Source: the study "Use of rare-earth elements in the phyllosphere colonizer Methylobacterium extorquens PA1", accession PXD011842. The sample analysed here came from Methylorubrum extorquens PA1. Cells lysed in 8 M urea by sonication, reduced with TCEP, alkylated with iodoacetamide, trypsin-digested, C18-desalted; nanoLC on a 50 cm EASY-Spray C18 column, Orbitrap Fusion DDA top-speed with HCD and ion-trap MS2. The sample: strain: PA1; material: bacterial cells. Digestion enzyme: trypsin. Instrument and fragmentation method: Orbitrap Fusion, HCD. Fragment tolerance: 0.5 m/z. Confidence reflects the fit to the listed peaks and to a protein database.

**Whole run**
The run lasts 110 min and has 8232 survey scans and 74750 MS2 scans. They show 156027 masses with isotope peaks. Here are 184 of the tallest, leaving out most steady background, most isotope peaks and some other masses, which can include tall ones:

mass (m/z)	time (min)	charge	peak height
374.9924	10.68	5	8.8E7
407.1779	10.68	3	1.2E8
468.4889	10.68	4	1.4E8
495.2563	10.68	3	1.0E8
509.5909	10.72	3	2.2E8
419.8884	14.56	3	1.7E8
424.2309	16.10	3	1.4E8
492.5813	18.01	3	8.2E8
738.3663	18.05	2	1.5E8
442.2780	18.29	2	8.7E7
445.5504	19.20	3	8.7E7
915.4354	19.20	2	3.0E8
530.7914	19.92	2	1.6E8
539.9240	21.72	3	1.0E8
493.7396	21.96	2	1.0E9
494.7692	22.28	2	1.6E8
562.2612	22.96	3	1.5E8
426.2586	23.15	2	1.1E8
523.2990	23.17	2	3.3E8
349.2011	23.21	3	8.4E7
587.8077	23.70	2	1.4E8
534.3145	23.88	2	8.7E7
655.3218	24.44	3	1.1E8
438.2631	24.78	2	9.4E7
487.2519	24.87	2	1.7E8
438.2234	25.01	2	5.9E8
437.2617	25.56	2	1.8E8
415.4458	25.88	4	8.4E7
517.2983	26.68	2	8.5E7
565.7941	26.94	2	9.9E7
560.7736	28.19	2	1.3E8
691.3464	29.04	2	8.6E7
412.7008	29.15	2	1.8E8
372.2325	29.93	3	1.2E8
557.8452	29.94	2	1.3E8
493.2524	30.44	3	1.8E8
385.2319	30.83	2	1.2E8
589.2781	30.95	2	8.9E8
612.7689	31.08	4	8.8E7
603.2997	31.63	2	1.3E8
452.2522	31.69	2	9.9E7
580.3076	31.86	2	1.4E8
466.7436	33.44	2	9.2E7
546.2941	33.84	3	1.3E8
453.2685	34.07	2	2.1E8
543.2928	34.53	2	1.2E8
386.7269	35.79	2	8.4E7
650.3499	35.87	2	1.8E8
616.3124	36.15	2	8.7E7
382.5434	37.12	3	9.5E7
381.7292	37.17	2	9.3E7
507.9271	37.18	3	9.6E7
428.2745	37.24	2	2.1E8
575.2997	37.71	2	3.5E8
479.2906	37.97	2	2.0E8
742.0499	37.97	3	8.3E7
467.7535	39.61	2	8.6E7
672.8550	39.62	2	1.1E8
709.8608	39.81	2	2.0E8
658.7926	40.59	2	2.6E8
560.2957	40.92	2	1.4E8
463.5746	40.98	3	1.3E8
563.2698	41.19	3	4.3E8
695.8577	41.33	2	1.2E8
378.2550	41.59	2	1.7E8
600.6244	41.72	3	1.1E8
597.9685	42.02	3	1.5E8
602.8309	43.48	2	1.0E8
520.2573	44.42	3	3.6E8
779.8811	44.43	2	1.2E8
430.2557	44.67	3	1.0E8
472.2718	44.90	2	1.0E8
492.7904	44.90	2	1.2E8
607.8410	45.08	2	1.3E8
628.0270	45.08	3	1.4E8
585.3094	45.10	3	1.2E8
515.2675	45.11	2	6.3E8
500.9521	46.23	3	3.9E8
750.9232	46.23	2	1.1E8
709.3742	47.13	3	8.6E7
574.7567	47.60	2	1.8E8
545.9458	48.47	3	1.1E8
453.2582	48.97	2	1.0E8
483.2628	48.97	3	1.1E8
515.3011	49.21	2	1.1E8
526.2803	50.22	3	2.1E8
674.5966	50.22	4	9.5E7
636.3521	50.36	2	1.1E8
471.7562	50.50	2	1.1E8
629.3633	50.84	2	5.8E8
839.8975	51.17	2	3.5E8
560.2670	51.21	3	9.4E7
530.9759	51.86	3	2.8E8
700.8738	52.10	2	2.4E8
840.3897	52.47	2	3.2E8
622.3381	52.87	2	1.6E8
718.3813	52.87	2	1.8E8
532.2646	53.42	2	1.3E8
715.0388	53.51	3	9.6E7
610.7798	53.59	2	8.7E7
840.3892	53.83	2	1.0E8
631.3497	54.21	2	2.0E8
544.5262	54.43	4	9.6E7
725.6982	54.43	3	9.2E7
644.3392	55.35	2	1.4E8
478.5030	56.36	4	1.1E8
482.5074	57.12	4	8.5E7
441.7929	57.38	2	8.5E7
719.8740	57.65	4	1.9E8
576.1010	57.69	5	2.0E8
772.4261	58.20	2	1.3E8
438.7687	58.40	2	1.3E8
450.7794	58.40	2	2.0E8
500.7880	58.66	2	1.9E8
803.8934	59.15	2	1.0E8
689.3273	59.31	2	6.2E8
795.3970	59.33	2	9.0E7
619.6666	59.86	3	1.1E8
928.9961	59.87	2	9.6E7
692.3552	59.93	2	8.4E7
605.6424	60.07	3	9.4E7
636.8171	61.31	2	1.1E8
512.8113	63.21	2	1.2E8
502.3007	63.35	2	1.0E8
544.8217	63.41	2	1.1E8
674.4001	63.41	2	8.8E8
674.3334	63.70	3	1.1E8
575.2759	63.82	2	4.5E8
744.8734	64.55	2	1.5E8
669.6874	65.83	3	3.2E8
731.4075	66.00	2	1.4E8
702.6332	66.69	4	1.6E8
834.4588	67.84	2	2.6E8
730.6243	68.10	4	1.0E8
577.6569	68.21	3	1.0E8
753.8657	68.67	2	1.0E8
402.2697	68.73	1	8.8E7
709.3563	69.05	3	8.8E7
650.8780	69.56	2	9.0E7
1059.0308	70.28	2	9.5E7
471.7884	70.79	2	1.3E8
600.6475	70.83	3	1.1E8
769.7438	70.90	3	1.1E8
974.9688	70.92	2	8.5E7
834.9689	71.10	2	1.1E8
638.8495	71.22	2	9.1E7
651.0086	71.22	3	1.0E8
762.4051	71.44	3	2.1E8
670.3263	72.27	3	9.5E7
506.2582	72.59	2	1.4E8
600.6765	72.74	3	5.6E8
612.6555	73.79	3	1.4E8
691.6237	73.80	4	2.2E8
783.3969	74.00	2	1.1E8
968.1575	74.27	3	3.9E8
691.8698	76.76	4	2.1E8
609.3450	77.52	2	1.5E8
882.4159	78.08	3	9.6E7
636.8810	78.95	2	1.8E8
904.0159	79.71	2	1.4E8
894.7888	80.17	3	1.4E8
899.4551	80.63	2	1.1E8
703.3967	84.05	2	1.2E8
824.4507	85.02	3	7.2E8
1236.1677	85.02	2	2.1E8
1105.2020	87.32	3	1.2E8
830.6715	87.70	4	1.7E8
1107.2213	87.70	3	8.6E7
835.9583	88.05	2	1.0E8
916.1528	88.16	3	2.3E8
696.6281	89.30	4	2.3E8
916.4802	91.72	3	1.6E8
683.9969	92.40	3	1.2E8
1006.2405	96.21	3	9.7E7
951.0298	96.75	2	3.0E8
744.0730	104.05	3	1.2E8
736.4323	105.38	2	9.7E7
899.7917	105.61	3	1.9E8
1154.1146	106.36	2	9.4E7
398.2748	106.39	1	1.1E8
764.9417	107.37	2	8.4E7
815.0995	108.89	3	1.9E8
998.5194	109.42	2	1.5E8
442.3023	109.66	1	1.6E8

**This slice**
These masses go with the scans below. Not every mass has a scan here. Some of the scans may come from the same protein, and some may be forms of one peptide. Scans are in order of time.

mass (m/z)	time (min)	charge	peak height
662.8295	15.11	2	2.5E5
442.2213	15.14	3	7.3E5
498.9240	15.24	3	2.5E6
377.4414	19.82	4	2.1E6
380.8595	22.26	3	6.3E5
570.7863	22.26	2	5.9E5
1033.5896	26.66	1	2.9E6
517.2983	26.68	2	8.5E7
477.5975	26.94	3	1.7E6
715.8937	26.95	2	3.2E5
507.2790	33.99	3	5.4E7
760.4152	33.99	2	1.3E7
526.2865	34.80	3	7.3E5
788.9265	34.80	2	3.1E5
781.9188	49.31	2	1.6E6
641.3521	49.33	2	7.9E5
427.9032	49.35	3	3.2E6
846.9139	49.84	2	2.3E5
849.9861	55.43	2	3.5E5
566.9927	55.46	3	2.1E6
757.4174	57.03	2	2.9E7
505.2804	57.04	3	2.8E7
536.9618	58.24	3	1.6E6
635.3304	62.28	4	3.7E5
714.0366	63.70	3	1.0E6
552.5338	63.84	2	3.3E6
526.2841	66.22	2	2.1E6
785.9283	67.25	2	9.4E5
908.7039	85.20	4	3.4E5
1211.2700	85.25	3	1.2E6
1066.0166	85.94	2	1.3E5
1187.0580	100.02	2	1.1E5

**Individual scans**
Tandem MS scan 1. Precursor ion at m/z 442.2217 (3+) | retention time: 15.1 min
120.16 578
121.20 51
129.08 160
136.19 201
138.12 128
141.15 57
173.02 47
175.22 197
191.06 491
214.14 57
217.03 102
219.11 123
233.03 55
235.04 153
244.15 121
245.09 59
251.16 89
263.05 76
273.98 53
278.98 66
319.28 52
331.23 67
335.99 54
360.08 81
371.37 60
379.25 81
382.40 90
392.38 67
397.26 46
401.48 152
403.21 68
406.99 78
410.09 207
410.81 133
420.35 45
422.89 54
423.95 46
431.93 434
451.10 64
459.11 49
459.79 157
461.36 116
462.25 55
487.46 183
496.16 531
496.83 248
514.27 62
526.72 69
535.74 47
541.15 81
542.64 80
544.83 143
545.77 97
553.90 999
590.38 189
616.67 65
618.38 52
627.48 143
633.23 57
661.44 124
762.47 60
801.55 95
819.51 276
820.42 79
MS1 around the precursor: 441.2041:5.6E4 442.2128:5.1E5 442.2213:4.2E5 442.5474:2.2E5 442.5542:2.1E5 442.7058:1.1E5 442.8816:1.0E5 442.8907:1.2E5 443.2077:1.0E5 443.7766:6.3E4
Assignments: {"b2": 129.08, "imm(Y)": 136.19, "y1": 175.22, "b3": 244.15, "y6(2+)": 331.23, "a4": 379.25, "y9(2+)": 459.79, "y4": 461.36, "y5": 590.38, "y12(2+)": 627.48, "y6": 661.44, "y7": 762.47, "y8": 819.51, "y8 iso1": 820.42}
Putative peptide: AGDYVGTAETGKR
P(correct): 0.99

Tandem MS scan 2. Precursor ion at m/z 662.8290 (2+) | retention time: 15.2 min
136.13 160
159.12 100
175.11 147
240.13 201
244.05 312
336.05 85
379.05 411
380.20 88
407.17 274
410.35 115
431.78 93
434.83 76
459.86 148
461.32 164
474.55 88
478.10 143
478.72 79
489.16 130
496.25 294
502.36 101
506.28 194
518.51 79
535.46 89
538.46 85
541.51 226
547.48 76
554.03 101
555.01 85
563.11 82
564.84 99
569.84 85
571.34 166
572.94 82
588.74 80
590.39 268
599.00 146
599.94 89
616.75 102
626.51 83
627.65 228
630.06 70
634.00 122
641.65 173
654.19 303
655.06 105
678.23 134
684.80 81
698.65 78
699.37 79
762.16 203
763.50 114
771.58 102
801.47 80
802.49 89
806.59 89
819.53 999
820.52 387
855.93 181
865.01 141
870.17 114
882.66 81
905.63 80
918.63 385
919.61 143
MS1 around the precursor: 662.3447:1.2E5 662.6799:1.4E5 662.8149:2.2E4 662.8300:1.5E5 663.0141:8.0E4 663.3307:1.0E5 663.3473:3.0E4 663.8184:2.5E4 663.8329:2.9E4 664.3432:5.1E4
Same neutral mass as scan 1, at another charge and at about the same time. Recurring here: that scan's b3, y1, y4, y5, y8 and y9(2+).
Assignments: {"imm(Y)": 136.13, "y1": 175.11, "b3": 244.05, "b4": 407.17, "y8(2+)": 410.35, "y9(2+)": 459.86, "y4": 461.32, "b5": 506.28, "y10(2+)": 541.51, "y5": 590.39, "y11(2+)": 599.00, "precursor-H2O(2+)": 654.19, "y8-H2O": 801.47, "y8-NH3": 802.49, "y8": 819.53, "y8 iso1": 820.52, "y9": 918.63, "y9 iso1": 919.61}
Putative peptide: AGDYVGTAETGKR
P(correct): 0.99

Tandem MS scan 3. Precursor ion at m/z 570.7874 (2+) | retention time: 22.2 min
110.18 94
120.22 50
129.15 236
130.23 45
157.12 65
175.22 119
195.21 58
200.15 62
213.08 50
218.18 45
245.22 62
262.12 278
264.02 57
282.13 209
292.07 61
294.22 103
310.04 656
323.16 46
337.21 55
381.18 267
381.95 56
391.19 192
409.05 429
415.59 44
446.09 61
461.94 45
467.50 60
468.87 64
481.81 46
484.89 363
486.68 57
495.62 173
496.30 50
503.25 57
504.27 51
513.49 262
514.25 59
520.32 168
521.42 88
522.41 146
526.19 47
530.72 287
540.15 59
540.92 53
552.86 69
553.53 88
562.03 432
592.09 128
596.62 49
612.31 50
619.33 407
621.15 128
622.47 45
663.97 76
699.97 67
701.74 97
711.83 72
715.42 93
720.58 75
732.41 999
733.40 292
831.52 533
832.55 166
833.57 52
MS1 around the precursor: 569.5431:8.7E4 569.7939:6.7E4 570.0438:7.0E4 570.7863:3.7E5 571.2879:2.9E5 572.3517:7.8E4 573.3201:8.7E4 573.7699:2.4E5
Assignments: {"imm(H)": 110.18, "y1-H2O": 157.12, "y1": 175.22, "y2-NH3": 245.22, "y2": 262.12, "a3": 282.13, "b3-H2O": 292.07, "b3": 310.04, "a4": 381.18, "y3 or b4-H2O": 391.19, "b4": 409.05, "y8(2+)": 484.89, "y4-NH3": 503.25, "y9(2+)": 513.49, "y4": 520.32, "b5": 522.41, "precursor-H2O(2+)": 562.03, "y5": 619.33, "b6": 621.15, "y6-NH3": 715.42, "y6": 732.41, "y7": 831.52, "y7 iso1": 832.55}
Putative peptide: N[+0.9840]GHVIVEESR
P(correct): 0.98

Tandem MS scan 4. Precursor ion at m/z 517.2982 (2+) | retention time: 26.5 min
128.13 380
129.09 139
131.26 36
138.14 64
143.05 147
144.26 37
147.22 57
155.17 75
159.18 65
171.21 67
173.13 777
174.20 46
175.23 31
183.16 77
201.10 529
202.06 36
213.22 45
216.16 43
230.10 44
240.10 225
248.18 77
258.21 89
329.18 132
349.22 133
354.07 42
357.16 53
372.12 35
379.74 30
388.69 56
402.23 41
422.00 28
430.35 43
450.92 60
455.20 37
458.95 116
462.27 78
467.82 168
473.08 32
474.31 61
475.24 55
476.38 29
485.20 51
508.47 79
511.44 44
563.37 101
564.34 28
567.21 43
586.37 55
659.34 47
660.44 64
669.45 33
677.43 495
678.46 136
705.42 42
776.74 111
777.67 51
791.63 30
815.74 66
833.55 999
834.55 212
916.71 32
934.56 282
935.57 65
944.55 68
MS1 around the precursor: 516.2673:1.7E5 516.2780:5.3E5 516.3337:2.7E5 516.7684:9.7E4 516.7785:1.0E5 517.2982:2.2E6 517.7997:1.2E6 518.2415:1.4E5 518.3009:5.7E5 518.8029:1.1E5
Assignments: {"y1": 147.22, "a2": 173.13, "b2-H2O": 183.16, "b2": 201.10, "b3-H2O": 240.10, "y2": 248.18, "b3": 258.21, "a4": 329.18, "y3": 349.22, "b4": 357.16, "y9-H2O(2+)": 458.95, "y4": 462.27, "y9(2+)": 467.82, "y5": 563.37, "y5 iso1": 564.34, "y6-H2O": 659.34, "y6-NH3": 660.44, "y6": 677.43, "y6 iso1": 678.46, "y8": 833.55, "y8 iso1": 834.55, "y9": 934.56, "y9 iso1": 935.57}
Putative peptide: VTGVNTLTTK
P(correct): 0.99

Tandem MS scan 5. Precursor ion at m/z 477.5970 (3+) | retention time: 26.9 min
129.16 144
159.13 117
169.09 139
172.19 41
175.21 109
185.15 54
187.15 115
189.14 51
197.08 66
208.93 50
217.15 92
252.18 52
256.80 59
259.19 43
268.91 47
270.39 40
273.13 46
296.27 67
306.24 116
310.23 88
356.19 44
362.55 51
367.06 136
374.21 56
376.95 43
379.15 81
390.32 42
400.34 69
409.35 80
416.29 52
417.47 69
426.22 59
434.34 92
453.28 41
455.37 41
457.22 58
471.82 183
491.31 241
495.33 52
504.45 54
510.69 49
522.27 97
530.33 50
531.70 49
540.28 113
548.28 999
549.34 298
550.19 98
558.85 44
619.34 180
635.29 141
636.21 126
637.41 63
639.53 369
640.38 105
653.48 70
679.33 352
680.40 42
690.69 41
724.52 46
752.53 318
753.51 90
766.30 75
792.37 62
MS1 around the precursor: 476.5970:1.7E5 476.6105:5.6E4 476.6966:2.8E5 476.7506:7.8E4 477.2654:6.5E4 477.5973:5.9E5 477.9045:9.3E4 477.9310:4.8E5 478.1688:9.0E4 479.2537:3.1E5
Assignments: {"b2": 159.13, "y1": 175.21, "y2-NH3": 259.19, "b8(2+)": 376.95, "y4-H2O": 416.29, "y4": 434.34, "precursor-H2O(3+)": 471.82, "y5": 491.31, "b6-H2O": 522.27, "y6-H2O": 530.33, "b6": 540.28, "y6": 548.28, "y6 iso1": 549.34, "b7": 639.53, "b7 iso1": 640.38, "y7": 679.33, "y7 iso1": 680.40, "b8": 752.53, "b8 iso1": 753.51, "y8": 792.37}
Putative peptide: TGGKPVVLMGGGTTR
P(correct): 0.99

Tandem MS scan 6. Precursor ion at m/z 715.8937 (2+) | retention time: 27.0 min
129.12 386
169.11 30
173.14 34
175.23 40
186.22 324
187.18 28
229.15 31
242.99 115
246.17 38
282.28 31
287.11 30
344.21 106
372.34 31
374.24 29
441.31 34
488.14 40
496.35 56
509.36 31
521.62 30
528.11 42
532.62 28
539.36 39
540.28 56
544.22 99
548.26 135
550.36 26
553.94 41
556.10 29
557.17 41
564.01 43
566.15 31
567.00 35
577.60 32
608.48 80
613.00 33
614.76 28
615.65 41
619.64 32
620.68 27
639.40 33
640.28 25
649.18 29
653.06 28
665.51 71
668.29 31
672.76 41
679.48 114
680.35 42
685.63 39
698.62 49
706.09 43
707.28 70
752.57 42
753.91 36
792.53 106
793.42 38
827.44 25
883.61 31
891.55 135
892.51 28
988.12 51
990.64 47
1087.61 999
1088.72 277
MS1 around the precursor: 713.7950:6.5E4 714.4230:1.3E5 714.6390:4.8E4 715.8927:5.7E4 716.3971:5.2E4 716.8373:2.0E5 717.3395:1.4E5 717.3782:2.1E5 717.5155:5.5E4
The same neutral mass as scan 5, at another charge and at about the same time. The peaks in common include scan 5's b6, b7, b8, y1, y6, y7 and y8.
Assignments: {"y1": 175.23, "b4": 344.21, "b5": 441.31, "b6": 540.28, "y11(2+)": 544.22, "y6": 548.26, "y12(2+)": 608.48, "b7": 639.40, "y7": 679.48, "y7 iso1": 680.35, "b8": 752.57, "y8": 792.53, "y8 iso1": 793.42, "b9": 883.61, "y9": 891.55, "y9 iso1": 892.51, "y10": 990.64, "y11": 1087.61, "y11 iso1": 1088.72}
Putative peptide: TGGKPVVLMGGGTTR
P(correct): 0.99

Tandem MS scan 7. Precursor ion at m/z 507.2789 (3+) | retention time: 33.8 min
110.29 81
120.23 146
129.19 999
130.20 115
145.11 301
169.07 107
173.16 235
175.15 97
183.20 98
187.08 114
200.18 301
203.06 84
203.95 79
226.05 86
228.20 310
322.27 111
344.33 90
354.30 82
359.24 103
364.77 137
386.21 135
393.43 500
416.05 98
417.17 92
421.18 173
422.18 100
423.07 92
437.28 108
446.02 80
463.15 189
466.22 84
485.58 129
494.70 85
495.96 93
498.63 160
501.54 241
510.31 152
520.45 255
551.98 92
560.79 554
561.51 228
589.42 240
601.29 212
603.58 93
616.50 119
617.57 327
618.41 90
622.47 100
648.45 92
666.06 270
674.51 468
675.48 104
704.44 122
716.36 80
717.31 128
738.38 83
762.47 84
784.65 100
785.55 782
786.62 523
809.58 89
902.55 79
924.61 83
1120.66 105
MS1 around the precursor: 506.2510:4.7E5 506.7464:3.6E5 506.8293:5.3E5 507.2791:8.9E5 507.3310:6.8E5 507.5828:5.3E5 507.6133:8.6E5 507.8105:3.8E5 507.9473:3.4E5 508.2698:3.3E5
Assignments: {"imm(F)": 120.23, "a2": 145.11, "b2": 173.16, "y1": 175.15, "y2": 322.27, "y3": 421.18, "y7(2+)": 446.02, "y8(2+)": 510.31, "y4": 520.45, "y9(2+)": 560.79, "y10(2+)": 617.57, "y5": 648.45, "y11(2+)": 674.51, "y6": 762.47, "y9": 1120.66}
Putative peptide: ATNLTEQNKVVFR
P(correct): 0.99

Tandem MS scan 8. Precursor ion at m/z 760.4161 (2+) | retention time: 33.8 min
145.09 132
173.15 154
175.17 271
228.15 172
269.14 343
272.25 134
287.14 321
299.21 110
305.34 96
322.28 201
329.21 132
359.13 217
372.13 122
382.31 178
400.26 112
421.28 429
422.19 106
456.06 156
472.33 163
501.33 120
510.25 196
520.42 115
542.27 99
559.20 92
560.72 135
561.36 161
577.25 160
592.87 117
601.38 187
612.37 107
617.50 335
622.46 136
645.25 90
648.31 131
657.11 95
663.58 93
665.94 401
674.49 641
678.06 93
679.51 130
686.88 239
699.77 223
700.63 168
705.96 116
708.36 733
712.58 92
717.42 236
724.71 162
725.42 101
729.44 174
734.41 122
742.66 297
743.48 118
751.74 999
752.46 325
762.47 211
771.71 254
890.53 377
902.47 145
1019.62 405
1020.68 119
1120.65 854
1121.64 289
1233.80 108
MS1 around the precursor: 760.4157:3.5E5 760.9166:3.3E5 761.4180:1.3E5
The same neutral mass as scan 7, in a different charge state and at about the same time. Recurring here: scan 7's y2, y3, y4, y5, y6, y9, y10(2+) and y11(2+).
Assignments: {"a2": 145.09, "b2": 173.15, "y1": 175.17, "b3-H2O": 269.14, "b3": 287.14, "y2": 322.28, "b4": 400.26, "y3": 421.28, "y3 iso1": 422.19, "b5": 501.33, "y4": 520.42, "b6-H2O": 612.37, "y10(2+)": 617.50, "y5": 648.31, "y11(2+)": 674.49, "precursor-H2O(2+)": 751.74, "y6": 762.47, "y7": 890.53, "y8": 1019.62, "y8 iso1": 1020.68, "y9": 1120.65, "y9 iso1": 1121.64, "y10": 1233.80}
Putative peptide: ATNLTEQNKVVFR
P(correct): 0.99

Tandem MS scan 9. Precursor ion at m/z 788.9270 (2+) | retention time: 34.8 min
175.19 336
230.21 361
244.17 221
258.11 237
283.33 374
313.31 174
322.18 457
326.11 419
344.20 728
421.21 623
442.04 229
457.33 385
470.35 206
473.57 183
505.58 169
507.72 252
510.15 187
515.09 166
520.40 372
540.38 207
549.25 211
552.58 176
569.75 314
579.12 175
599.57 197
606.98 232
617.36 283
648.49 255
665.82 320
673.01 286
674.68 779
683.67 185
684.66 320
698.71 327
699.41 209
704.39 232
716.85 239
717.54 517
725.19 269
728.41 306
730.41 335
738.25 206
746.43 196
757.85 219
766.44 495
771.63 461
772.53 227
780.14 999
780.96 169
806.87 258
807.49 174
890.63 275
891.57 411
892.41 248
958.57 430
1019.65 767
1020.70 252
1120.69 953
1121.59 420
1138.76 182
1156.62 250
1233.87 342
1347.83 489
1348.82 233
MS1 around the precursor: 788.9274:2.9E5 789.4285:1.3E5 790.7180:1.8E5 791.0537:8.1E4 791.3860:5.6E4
Against scan 8, the neutral mass is about 57.02 Da heavier. Recurring here: scan 8's y4, y5, y7, y8, y9, y10, y10(2+) and y11(2+). Shifted by that mass: that scan's b2 to 230.21, b3 to 344.20, b4 to 457.33.
Assignments: {"y1": 175.19, "b2": 230.21, "y2": 322.18, "b3": 344.20, "y3": 421.21, "b4": 457.33, "y4": 520.40, "b5-H2O": 540.38, "b10(2+)": 579.12, "y10(2+)": 617.36, "y5": 648.49, "y11(2+)": 674.68, "y12(2+)": 725.19, "precursor-H2O(2+)": 780.14, "y7": 890.63, "y8": 1019.65, "y8 iso1": 1020.70, "y9": 1120.69, "y9 iso1": 1121.59, "b10": 1156.62, "y10": 1233.87, "y11": 1347.83, "y11 iso1": 1348.82}
Putative peptide: [+57.0215]-ATNLTEQNKVVFR
P(correct): 0.90

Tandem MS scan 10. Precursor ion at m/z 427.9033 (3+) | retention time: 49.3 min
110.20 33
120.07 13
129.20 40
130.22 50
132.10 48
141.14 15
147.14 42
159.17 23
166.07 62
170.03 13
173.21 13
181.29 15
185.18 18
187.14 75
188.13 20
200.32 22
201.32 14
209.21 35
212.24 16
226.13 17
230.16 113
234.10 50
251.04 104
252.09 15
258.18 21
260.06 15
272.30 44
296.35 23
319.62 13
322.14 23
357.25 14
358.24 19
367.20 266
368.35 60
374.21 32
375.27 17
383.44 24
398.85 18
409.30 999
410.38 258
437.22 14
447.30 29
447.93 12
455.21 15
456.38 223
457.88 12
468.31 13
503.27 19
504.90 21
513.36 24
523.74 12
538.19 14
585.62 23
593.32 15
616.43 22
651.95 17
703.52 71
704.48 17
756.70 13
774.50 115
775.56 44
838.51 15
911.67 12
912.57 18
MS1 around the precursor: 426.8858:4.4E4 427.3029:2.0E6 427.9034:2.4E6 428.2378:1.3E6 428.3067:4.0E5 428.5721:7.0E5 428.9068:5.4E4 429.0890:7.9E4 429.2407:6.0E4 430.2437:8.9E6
Assignments: {"imm(H)": 110.20, "y1-H2O": 129.20, "y1": 147.14, "imm(W)": 159.17, "a2": 230.16, "b2": 258.18, "y3": 374.21, "y8-H2O(2+)": 447.30, "y8(2+)": 456.38, "y5": 616.43, "y6": 703.52, "y6 iso1": 704.48, "y7": 774.50, "y7 iso1": 775.56}
Putative peptide: AWIHASLENLK
P(correct): 0.98

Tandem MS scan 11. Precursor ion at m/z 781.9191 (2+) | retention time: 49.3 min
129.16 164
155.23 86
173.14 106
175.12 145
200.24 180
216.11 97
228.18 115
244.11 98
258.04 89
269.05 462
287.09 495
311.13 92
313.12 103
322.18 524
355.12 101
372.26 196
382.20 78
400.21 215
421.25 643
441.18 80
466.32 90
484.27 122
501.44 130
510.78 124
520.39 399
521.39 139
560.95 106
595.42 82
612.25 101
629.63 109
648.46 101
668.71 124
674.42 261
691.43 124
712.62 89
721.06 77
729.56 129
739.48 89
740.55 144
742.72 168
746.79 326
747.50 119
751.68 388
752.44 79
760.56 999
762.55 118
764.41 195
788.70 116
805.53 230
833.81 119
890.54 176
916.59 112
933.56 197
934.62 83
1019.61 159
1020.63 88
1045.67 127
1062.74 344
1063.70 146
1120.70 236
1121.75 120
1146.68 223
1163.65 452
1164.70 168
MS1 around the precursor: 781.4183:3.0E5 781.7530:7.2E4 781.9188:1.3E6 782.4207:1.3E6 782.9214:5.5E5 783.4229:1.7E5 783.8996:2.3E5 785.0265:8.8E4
Relative to scan 9, the neutral mass is about 14.02 Da lighter. Recurring here: that scan's y1, y2, y3 and y4.
Assignments: {"b2": 173.14, "y1": 175.12, "b3": 287.09, "y2": 322.18, "a4": 372.26, "b4-H2O": 382.20, "b4": 400.21, "y3": 421.25, "b5-NH3": 484.27, "b5": 501.44, "y4": 520.39, "y4 iso1": 521.39, "y5-NH3": 674.42, "y5": 691.43, "y12(2+)": 746.79, "y6": 805.53, "y7": 933.56, "y7 iso1": 934.62, "y8": 1062.74, "y8 iso1": 1063.70, "y9": 1163.65, "y9 iso1": 1164.70}
Putative peptide: ATNLTEQNK[+43.0058]VVFR
P(correct): 0.90

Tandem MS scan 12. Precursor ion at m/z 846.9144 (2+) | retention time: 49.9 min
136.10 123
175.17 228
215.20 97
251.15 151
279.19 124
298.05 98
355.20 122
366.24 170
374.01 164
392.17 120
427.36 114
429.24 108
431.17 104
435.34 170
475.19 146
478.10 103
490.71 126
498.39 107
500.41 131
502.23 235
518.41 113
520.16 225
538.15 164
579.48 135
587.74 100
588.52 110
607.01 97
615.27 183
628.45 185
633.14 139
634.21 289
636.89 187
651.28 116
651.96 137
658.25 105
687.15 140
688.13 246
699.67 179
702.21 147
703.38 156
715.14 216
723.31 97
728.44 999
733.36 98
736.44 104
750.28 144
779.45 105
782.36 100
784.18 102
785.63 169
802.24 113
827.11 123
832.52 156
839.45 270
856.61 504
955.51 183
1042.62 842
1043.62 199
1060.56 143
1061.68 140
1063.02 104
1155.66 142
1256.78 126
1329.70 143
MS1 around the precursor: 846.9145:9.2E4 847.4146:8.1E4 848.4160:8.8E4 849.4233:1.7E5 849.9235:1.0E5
Assignments: {"imm(Y)": 136.10, "y1": 175.17, "a2": 251.15, "b2": 279.19, "b3": 366.24, "y4-H2O": 427.36, "y5": 502.23, "b5-H2O": 520.16, "b5": 538.15, "b6": 651.28, "y7": 728.44, "y8-NH3": 839.45, "y8": 856.61, "y9": 955.51, "y10": 1042.62, "y10 iso1": 1043.62, "y11": 1155.66, "y12": 1256.78}
Putative peptide: DYSATISVQPEGAQAR
P(correct): 0.99

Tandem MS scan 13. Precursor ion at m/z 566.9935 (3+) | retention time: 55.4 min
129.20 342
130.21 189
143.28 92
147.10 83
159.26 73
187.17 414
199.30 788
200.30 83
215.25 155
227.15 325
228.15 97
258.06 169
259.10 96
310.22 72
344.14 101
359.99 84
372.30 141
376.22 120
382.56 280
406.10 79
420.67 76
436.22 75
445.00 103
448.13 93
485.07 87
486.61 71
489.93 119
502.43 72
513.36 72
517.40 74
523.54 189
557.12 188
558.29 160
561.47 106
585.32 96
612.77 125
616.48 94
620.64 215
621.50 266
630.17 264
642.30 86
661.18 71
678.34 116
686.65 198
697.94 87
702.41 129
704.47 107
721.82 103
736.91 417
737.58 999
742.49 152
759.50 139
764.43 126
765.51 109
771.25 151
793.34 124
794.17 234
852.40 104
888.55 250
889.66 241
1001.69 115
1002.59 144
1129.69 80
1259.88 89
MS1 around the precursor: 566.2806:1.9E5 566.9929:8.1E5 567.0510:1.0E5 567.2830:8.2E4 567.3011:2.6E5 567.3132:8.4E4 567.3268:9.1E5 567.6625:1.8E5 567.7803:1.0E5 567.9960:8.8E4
Assignments: {"y1-H2O": 129.20, "y1": 147.10, "y3(2+)": 159.26, "a2": 199.30, "b2": 227.15, "b3-H2O": 310.22, "b7(2+)": 406.10, "y11(3+)": 420.67, "y8(2+)": 445.00, "y11(2+)": 630.17, "y12(2+)": 686.65, "y13(2+)": 736.91, "y7": 759.50, "y8": 888.55, "y9": 1001.69, "y10": 1129.69}
Putative peptide: ILTLEQIEANKEGIK
P(correct): 0.99

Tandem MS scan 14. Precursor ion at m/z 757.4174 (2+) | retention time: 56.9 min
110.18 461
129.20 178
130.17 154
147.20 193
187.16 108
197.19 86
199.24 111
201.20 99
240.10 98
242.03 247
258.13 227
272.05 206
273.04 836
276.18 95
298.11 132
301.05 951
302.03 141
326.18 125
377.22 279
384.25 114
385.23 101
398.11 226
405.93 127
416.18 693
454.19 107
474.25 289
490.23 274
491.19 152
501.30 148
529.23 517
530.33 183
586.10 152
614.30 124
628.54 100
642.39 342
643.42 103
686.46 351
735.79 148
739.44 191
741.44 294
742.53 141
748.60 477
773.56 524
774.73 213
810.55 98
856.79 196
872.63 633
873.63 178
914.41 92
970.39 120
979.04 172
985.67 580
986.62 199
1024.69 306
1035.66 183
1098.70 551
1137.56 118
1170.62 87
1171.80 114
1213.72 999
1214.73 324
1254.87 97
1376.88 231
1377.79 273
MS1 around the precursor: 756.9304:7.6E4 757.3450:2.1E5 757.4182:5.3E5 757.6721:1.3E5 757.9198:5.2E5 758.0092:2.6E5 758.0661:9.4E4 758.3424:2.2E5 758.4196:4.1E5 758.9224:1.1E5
Assignments: {"y1-H2O": 129.20, "y1": 147.20, "y2-H2O": 258.13, "a2": 273.04, "y2": 276.18, "b2": 301.05, "y3": 377.22, "b3-H2O": 398.11, "b3": 416.18, "y4": 490.23, "a4": 501.30, "b4": 529.23, "b4 iso1": 530.33, "a5": 614.30, "b5": 642.39, "b5 iso1": 643.42, "y6": 686.46, "b6": 741.44, "b6 iso1": 742.53, "precursor-H2O(2+)": 748.60, "y7": 773.56, "y7 iso1": 774.73, "b7-H2O": 810.55, "y8": 872.63, "y8 iso1": 873.63, "y9": 985.67, "y9 iso1": 986.62, "b9": 1024.69, "y10": 1098.70, "b10": 1137.56, "y11": 1213.72, "y11 iso1": 1214.73, "y12": 1376.88}
Putative peptide: HYDIIVSPVITEK
P(correct): 0.99

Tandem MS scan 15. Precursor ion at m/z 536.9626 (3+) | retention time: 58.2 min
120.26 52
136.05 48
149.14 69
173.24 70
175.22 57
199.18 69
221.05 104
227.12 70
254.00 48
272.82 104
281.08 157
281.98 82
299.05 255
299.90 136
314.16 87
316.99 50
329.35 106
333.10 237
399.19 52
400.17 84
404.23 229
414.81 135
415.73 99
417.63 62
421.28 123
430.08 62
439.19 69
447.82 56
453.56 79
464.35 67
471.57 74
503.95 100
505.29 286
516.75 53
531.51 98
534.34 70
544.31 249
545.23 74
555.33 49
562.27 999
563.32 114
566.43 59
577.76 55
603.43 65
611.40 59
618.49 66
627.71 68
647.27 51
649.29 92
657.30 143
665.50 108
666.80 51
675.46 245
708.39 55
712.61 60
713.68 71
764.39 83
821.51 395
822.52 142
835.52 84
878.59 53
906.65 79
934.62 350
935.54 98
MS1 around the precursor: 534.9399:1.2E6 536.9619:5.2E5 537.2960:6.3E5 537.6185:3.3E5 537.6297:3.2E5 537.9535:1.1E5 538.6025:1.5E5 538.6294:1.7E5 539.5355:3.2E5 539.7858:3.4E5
Assignments: {"y1": 175.22, "y3": 333.10, "y4": 404.23, "b4": 421.28, "y5": 505.29, "b5": 534.34, "y6": 562.27, "y6 iso1": 563.32, "b12(2+)": 603.43, "b6": 649.29, "y7-H2O": 657.30, "y7": 675.46, "b7": 764.39, "b8": 821.51, "b8 iso1": 822.52, "b9": 934.62, "b9 iso1": 935.54}
Putative peptide: VAHLLDDGLLGTAGTR
P(correct): 0.99

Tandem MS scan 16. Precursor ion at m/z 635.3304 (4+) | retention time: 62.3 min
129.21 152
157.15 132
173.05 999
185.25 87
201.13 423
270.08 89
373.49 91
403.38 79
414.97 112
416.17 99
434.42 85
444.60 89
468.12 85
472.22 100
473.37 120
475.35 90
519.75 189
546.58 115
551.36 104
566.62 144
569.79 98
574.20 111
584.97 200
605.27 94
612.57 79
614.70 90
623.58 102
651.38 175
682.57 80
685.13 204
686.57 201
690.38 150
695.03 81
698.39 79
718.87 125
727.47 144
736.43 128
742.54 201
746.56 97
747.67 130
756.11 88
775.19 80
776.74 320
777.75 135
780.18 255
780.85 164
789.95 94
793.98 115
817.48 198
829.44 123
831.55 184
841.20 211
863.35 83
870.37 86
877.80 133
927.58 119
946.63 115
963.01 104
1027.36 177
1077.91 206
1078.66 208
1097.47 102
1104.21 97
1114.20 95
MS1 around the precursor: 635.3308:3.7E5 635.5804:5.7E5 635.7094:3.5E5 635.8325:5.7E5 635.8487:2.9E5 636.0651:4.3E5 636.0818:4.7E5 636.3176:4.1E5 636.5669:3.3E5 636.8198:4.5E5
Assignments: {"y1-H2O": 129.21, "a2": 173.05, "b2": 201.13, "y4": 475.35, "y18(3+)": 584.97, "b7": 686.57, "y15(2+) or y22(3+)": 718.87, "y7": 746.56, "y8": 817.48, "y17(2+)": 841.20, "y21(2+)": 1027.36, "y22(2+)": 1077.91}
Putative peptide: TVLATEATALMHGPDAAAAAAETARK
P(correct): 0.99

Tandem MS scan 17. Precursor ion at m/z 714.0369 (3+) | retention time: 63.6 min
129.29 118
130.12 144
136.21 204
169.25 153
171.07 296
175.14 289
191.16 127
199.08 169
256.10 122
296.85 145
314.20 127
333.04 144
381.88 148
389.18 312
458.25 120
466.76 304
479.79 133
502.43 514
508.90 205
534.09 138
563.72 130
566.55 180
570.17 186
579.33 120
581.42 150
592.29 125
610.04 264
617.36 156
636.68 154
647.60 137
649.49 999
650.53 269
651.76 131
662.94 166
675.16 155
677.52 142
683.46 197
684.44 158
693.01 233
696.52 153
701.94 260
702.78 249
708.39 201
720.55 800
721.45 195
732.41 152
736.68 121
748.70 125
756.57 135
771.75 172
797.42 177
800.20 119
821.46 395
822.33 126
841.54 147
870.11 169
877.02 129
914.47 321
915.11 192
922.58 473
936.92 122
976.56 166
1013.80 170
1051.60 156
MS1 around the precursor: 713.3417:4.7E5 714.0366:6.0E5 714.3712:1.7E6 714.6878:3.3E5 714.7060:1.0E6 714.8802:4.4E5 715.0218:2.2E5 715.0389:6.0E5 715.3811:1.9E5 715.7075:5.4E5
Assignments: {"imm(Y)": 136.21, "b2": 171.07, "y1": 175.14, "y3": 389.18, "y4": 502.43, "b11(2+)": 610.04, "y5": 649.49, "y5 iso1": 650.53, "b7": 683.46, "precursor-H2O(3+)": 708.39, "y6": 720.55, "y6 iso1": 721.45, "b8": 797.42, "y7": 821.46, "y7 iso1": 822.33, "y8": 922.58, "y16(2+)": 936.92, "y9": 1051.60}
Putative peptide: IGPTKGENYEETTAFLTLR
P(correct): 0.99

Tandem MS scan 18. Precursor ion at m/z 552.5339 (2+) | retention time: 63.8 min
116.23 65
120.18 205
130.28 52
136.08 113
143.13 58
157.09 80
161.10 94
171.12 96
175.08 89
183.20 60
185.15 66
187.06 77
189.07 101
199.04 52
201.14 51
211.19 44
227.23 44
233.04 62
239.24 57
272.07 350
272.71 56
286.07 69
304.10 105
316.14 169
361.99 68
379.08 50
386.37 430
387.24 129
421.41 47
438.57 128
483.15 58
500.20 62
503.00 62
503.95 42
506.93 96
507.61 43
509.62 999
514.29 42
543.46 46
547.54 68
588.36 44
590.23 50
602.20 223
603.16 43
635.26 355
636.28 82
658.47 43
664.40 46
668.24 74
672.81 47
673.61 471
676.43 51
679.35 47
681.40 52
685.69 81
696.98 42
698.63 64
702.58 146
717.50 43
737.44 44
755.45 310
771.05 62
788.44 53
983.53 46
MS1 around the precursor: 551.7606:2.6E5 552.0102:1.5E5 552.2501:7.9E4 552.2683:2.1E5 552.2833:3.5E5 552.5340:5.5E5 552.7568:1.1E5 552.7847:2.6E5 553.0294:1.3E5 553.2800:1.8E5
Assignments: none
Putative peptide: not identified

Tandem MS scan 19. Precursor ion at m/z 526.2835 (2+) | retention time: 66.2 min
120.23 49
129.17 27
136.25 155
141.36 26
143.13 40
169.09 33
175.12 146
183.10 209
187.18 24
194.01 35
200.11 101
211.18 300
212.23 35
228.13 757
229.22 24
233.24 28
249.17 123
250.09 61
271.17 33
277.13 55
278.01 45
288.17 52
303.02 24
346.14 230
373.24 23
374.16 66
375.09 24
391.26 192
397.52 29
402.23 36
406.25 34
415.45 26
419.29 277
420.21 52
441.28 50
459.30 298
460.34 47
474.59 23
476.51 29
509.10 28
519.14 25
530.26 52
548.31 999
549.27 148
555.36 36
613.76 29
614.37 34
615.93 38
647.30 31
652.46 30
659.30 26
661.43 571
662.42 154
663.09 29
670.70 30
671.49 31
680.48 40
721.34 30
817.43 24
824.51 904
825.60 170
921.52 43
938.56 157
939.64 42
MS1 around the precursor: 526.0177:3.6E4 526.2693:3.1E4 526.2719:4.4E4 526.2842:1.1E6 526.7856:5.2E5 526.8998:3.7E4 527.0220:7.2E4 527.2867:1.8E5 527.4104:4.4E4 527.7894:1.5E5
Assignments: {"imm(Y)": 136.25, "y1": 175.12, "a2": 200.11, "b2-NH3": 211.18, "b2": 228.13, "y2-NH3": 271.17, "y2": 288.17, "b3-H2O": 373.24, "b3-NH3": 374.16, "b3-NH3 iso1": 375.09, "b3": 391.26, "y3-NH3": 402.23, "y3": 419.29, "y3 iso1": 420.21, "y4-H2O": 530.26, "y4": 548.31, "y4 iso1": 549.27, "y5": 661.43, "y5 iso1": 662.42, "y6": 824.51, "y6 iso1": 825.60, "y7-NH3": 921.52, "y7": 938.56, "y7 iso1": 939.64}
Putative peptide: LNYIEMLR
P(correct): 0.99

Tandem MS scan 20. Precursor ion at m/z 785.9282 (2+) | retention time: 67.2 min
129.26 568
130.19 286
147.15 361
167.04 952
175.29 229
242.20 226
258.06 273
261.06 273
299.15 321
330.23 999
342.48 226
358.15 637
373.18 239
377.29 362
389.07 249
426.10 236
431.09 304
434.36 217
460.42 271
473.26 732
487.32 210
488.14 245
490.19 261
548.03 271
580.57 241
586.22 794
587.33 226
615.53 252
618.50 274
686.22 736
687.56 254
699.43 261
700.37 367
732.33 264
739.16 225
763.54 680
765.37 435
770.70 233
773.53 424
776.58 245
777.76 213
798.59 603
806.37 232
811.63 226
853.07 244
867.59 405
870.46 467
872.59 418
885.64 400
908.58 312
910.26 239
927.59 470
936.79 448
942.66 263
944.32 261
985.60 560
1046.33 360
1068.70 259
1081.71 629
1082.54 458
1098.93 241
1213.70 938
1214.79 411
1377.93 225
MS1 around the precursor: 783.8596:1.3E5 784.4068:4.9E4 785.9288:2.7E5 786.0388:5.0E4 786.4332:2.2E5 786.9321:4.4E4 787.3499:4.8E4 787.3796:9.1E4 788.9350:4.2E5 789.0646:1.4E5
Compared with scan 14, the neutral mass is about 57.02 Da heavier. Recurring here: that scan's y3, y4, y6, y7, y8, y9, y10 and y11. Moved by the same mass: that scan's b2 to 358.15, b3 to 473.26, b4 to 586.22, b5 to 699.43, b6 to 798.59.
Assignments: {"y1-H2O": 129.26, "y1": 147.15, "a1": 167.04, "a2": 330.23, "b2": 358.15, "y3": 377.29, "b3": 473.26, "y4": 490.19, "b4": 586.22, "b4 iso1": 587.33, "y6": 686.22, "b5": 699.43, "y7": 773.53, "b6": 798.59, "b7-H2O": 867.59, "y8": 872.59, "b7": 885.64, "y9": 985.60, "b9": 1081.71, "b9 iso1": 1082.54, "y10": 1098.93, "y11": 1213.70, "y11 iso1": 1214.79}
Putative peptide: [+57.0215]-HYDIIVSPVITEK
P(correct): 0.70

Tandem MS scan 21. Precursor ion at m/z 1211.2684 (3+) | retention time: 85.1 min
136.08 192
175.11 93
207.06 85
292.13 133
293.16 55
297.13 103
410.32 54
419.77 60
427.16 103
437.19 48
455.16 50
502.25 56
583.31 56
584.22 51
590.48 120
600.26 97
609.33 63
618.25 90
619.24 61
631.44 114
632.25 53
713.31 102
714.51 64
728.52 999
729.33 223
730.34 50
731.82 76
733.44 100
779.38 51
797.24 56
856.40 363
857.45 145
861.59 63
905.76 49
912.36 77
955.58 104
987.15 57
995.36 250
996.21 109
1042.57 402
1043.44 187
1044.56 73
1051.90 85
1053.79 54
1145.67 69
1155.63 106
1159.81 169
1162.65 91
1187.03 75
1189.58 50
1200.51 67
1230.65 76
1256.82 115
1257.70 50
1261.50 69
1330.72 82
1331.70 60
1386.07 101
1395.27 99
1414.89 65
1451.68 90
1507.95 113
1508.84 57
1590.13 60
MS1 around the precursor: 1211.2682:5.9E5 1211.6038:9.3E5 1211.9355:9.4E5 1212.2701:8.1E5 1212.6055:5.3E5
Compared with scan 12, the neutral mass is about 1938.97 Da heavier. The peaks in common include scan 12's y1, y5, y7, y8, y9, y10, y11 and y12.
Assignments: {"imm(Y)": 136.08, "y1": 175.11, "a2": 207.06, "b3": 292.13, "a4 or y4-H2O": 427.16, "b4-H2O": 437.19, "b4": 455.16, "y5": 502.25, "b5-H2O": 600.26, "b5": 618.25, "y6": 631.44, "y6 iso1": 632.25, "b6-H2O": 713.31, "y7": 728.52, "y7 iso1": 729.33, "y8": 856.40, "y8 iso1": 857.45, "y9": 955.58, "y19(2+)": 995.36, "y10": 1042.57, "y10 iso1": 1043.44, "y20(2+)": 1051.90, "y11": 1155.63, "y22(2+)": 1159.81, "y12": 1256.82, "y12 iso1": 1257.70, "y14": 1414.89, "y27(2+)": 1451.68, "y28(2+)": 1507.95}
Putative peptide: SFGYYILENQVTDLPAKDYSATISVQPEGAQAR
P(correct): 0.99

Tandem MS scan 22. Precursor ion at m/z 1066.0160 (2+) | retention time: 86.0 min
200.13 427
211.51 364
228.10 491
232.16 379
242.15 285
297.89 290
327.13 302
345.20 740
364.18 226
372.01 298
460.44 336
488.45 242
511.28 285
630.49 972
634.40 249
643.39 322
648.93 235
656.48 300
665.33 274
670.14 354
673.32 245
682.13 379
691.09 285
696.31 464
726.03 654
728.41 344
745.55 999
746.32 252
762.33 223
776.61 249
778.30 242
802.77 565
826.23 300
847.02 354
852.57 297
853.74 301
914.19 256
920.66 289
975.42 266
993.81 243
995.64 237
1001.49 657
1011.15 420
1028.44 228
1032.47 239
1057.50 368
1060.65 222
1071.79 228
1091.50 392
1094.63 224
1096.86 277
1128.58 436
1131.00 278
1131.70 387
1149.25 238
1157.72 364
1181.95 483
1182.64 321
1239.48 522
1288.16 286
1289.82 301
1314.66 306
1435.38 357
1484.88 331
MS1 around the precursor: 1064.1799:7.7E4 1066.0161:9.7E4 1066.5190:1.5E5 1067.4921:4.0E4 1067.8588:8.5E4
Assignments: {"y2": 232.16, "b2": 242.15, "y3 or a3": 345.20, "y4": 460.44, "y6": 630.49, "y12-H2O(2+)": 648.93, "y7": 745.55, "a9": 975.42, "a10": 1032.47, "precursor-H2O(2+)": 1057.50, "b10": 1060.65, "y10": 1071.79, "y11": 1128.58, "y12": 1314.66}
Putative peptide: LQMGGSDQWGNIVN[+0.9840]GIDLGR
P(correct): 0.90

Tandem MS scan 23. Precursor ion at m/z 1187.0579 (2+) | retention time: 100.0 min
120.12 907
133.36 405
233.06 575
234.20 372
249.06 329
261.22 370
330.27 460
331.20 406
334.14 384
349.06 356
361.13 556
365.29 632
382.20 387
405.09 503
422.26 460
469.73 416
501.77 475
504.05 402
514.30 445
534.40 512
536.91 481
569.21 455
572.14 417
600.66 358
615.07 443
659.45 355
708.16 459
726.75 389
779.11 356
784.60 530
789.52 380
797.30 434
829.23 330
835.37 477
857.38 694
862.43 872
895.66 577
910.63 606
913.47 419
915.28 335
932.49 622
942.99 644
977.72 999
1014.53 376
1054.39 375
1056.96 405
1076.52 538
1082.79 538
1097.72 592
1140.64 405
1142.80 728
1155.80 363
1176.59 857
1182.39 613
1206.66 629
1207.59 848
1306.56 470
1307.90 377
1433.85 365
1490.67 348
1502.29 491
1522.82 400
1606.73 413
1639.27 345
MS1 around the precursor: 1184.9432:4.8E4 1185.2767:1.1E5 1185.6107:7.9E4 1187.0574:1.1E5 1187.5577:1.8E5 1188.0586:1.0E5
Assignments: {"b2": 261.22, "y3": 361.13, "y7": 862.43, "y20(2+)": 1056.96, "y9": 1076.52, "y10": 1207.59, "y11": 1306.56}
Putative peptide: FLSFGESGNGAVMVDN[+0.9840]AEWLTK
P(correct): 0.65

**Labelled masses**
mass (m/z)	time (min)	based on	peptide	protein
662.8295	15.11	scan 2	AGDYVGTAETGKR	Heme lyase CcmF/NrfE family subunit (A0AAX3WJ17)
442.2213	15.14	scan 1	AGDYVGTAETGKR	Heme lyase CcmF/NrfE family subunit (A0AAX3WJ17)
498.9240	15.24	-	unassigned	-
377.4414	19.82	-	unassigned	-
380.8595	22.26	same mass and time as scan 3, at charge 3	N[+0.9840]GHVIVEESR	MxaD family protein (A0A1S1P326)
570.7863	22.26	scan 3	N[+0.9840]GHVIVEESR	MxaD family protein (A0A1S1P326)
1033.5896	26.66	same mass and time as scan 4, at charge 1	VTGVNTLTTK	rplW
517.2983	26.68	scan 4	VTGVNTLTTK	rplW
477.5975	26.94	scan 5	TGGKPVVLMGGGTTR	tyrS
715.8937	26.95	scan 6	TGGKPVVLMGGGTTR	tyrS
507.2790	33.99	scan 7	ATNLTEQNKVVFR	rplW
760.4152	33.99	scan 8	ATNLTEQNKVVFR	rplW
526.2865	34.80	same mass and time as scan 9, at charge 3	[+57.0215]-ATNLTEQNKVVFR	rplW
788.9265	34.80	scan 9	[+57.0215]-ATNLTEQNKVVFR	rplW
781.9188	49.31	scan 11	ATNLTEQNK[+43.0058]VVFR	rplW
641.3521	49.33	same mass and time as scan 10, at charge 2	AWIHASLENLK	MxaD family protein (A0A1S1P326)
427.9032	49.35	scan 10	AWIHASLENLK	MxaD family protein (A0A1S1P326)
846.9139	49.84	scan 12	DYSATISVQPEGAQAR	MxaD family protein (A0A1S1P326)
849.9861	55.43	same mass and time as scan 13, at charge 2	ILTLEQIEANKEGIK	tyrS
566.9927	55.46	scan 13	ILTLEQIEANKEGIK	tyrS
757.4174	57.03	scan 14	HYDIIVSPVITEK	rplW
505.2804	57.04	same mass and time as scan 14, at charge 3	HYDIIVSPVITEK	rplW
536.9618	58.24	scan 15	VAHLLDDGLLGTAGTR	cobB
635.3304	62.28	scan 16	TVLATEATALMHGPDAAAAAAETARK	tyrS
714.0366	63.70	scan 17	IGPTKGENYEETTAFLTLR	Heme lyase CcmF/NrfE family subunit (A0AAX3WJ17)
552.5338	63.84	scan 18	unassigned	-
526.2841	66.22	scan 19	LNYIEMLR	tyrS
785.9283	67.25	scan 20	[+57.0215]-HYDIIVSPVITEK (uncertain)	rplW, if the peptide is right
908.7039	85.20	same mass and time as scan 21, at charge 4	SFGYYILENQVTDLPAKDYSATISVQPEGAQAR	MxaD family protein (A0A1S1P326)
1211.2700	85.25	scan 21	SFGYYILENQVTDLPAKDYSATISVQPEGAQAR	MxaD family protein (A0A1S1P326)
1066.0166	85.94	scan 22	LQMGGSDQWGNIVN[+0.9840]GIDLGR	tyrS
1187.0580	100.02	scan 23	FLSFGESGNGAVMVDN[+0.9840]AEWLTK (uncertain)	tyrS, if the peptide is right

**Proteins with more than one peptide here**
- Scans 1, 2 and 17: 2 peptides of Heme lyase CcmF/NrfE family subunit (KEC54_08195, A0AAX3WJ17, Methylorubrum extorquens). These scans cover residues 545-563 and 566-578 of its 666 residues.
- Scans 3, 10, 12 and 21: 4 peptides of MxaD family protein (BK022_17690, A0A1S1P326, Methylorubrum extorquens). These scans cover residues 79-88, 96-128 and 159-169 of its 177 residues.
- Scans 4, 7, 8, 9, 11 and 14: 3 peptides of Large ribosomal subunit protein uL23 (rplW, A9W4Q3, Methylorubrum extorquens). These scans cover residues 7-32 and 54-63 of its 98 residues. Scan 20 may belong here too.
- Scans 5, 6, 13, 16, 19 and 22: 5 peptides of Tyrosine--tRNA ligase (tyrS, A0AAX3W9T0, Methylorubrum extorquens). These scans cover residues 70-84, 97-111, 139-146, 199-218 and 304-329 of its 423 residues. Scan 23 may belong here too.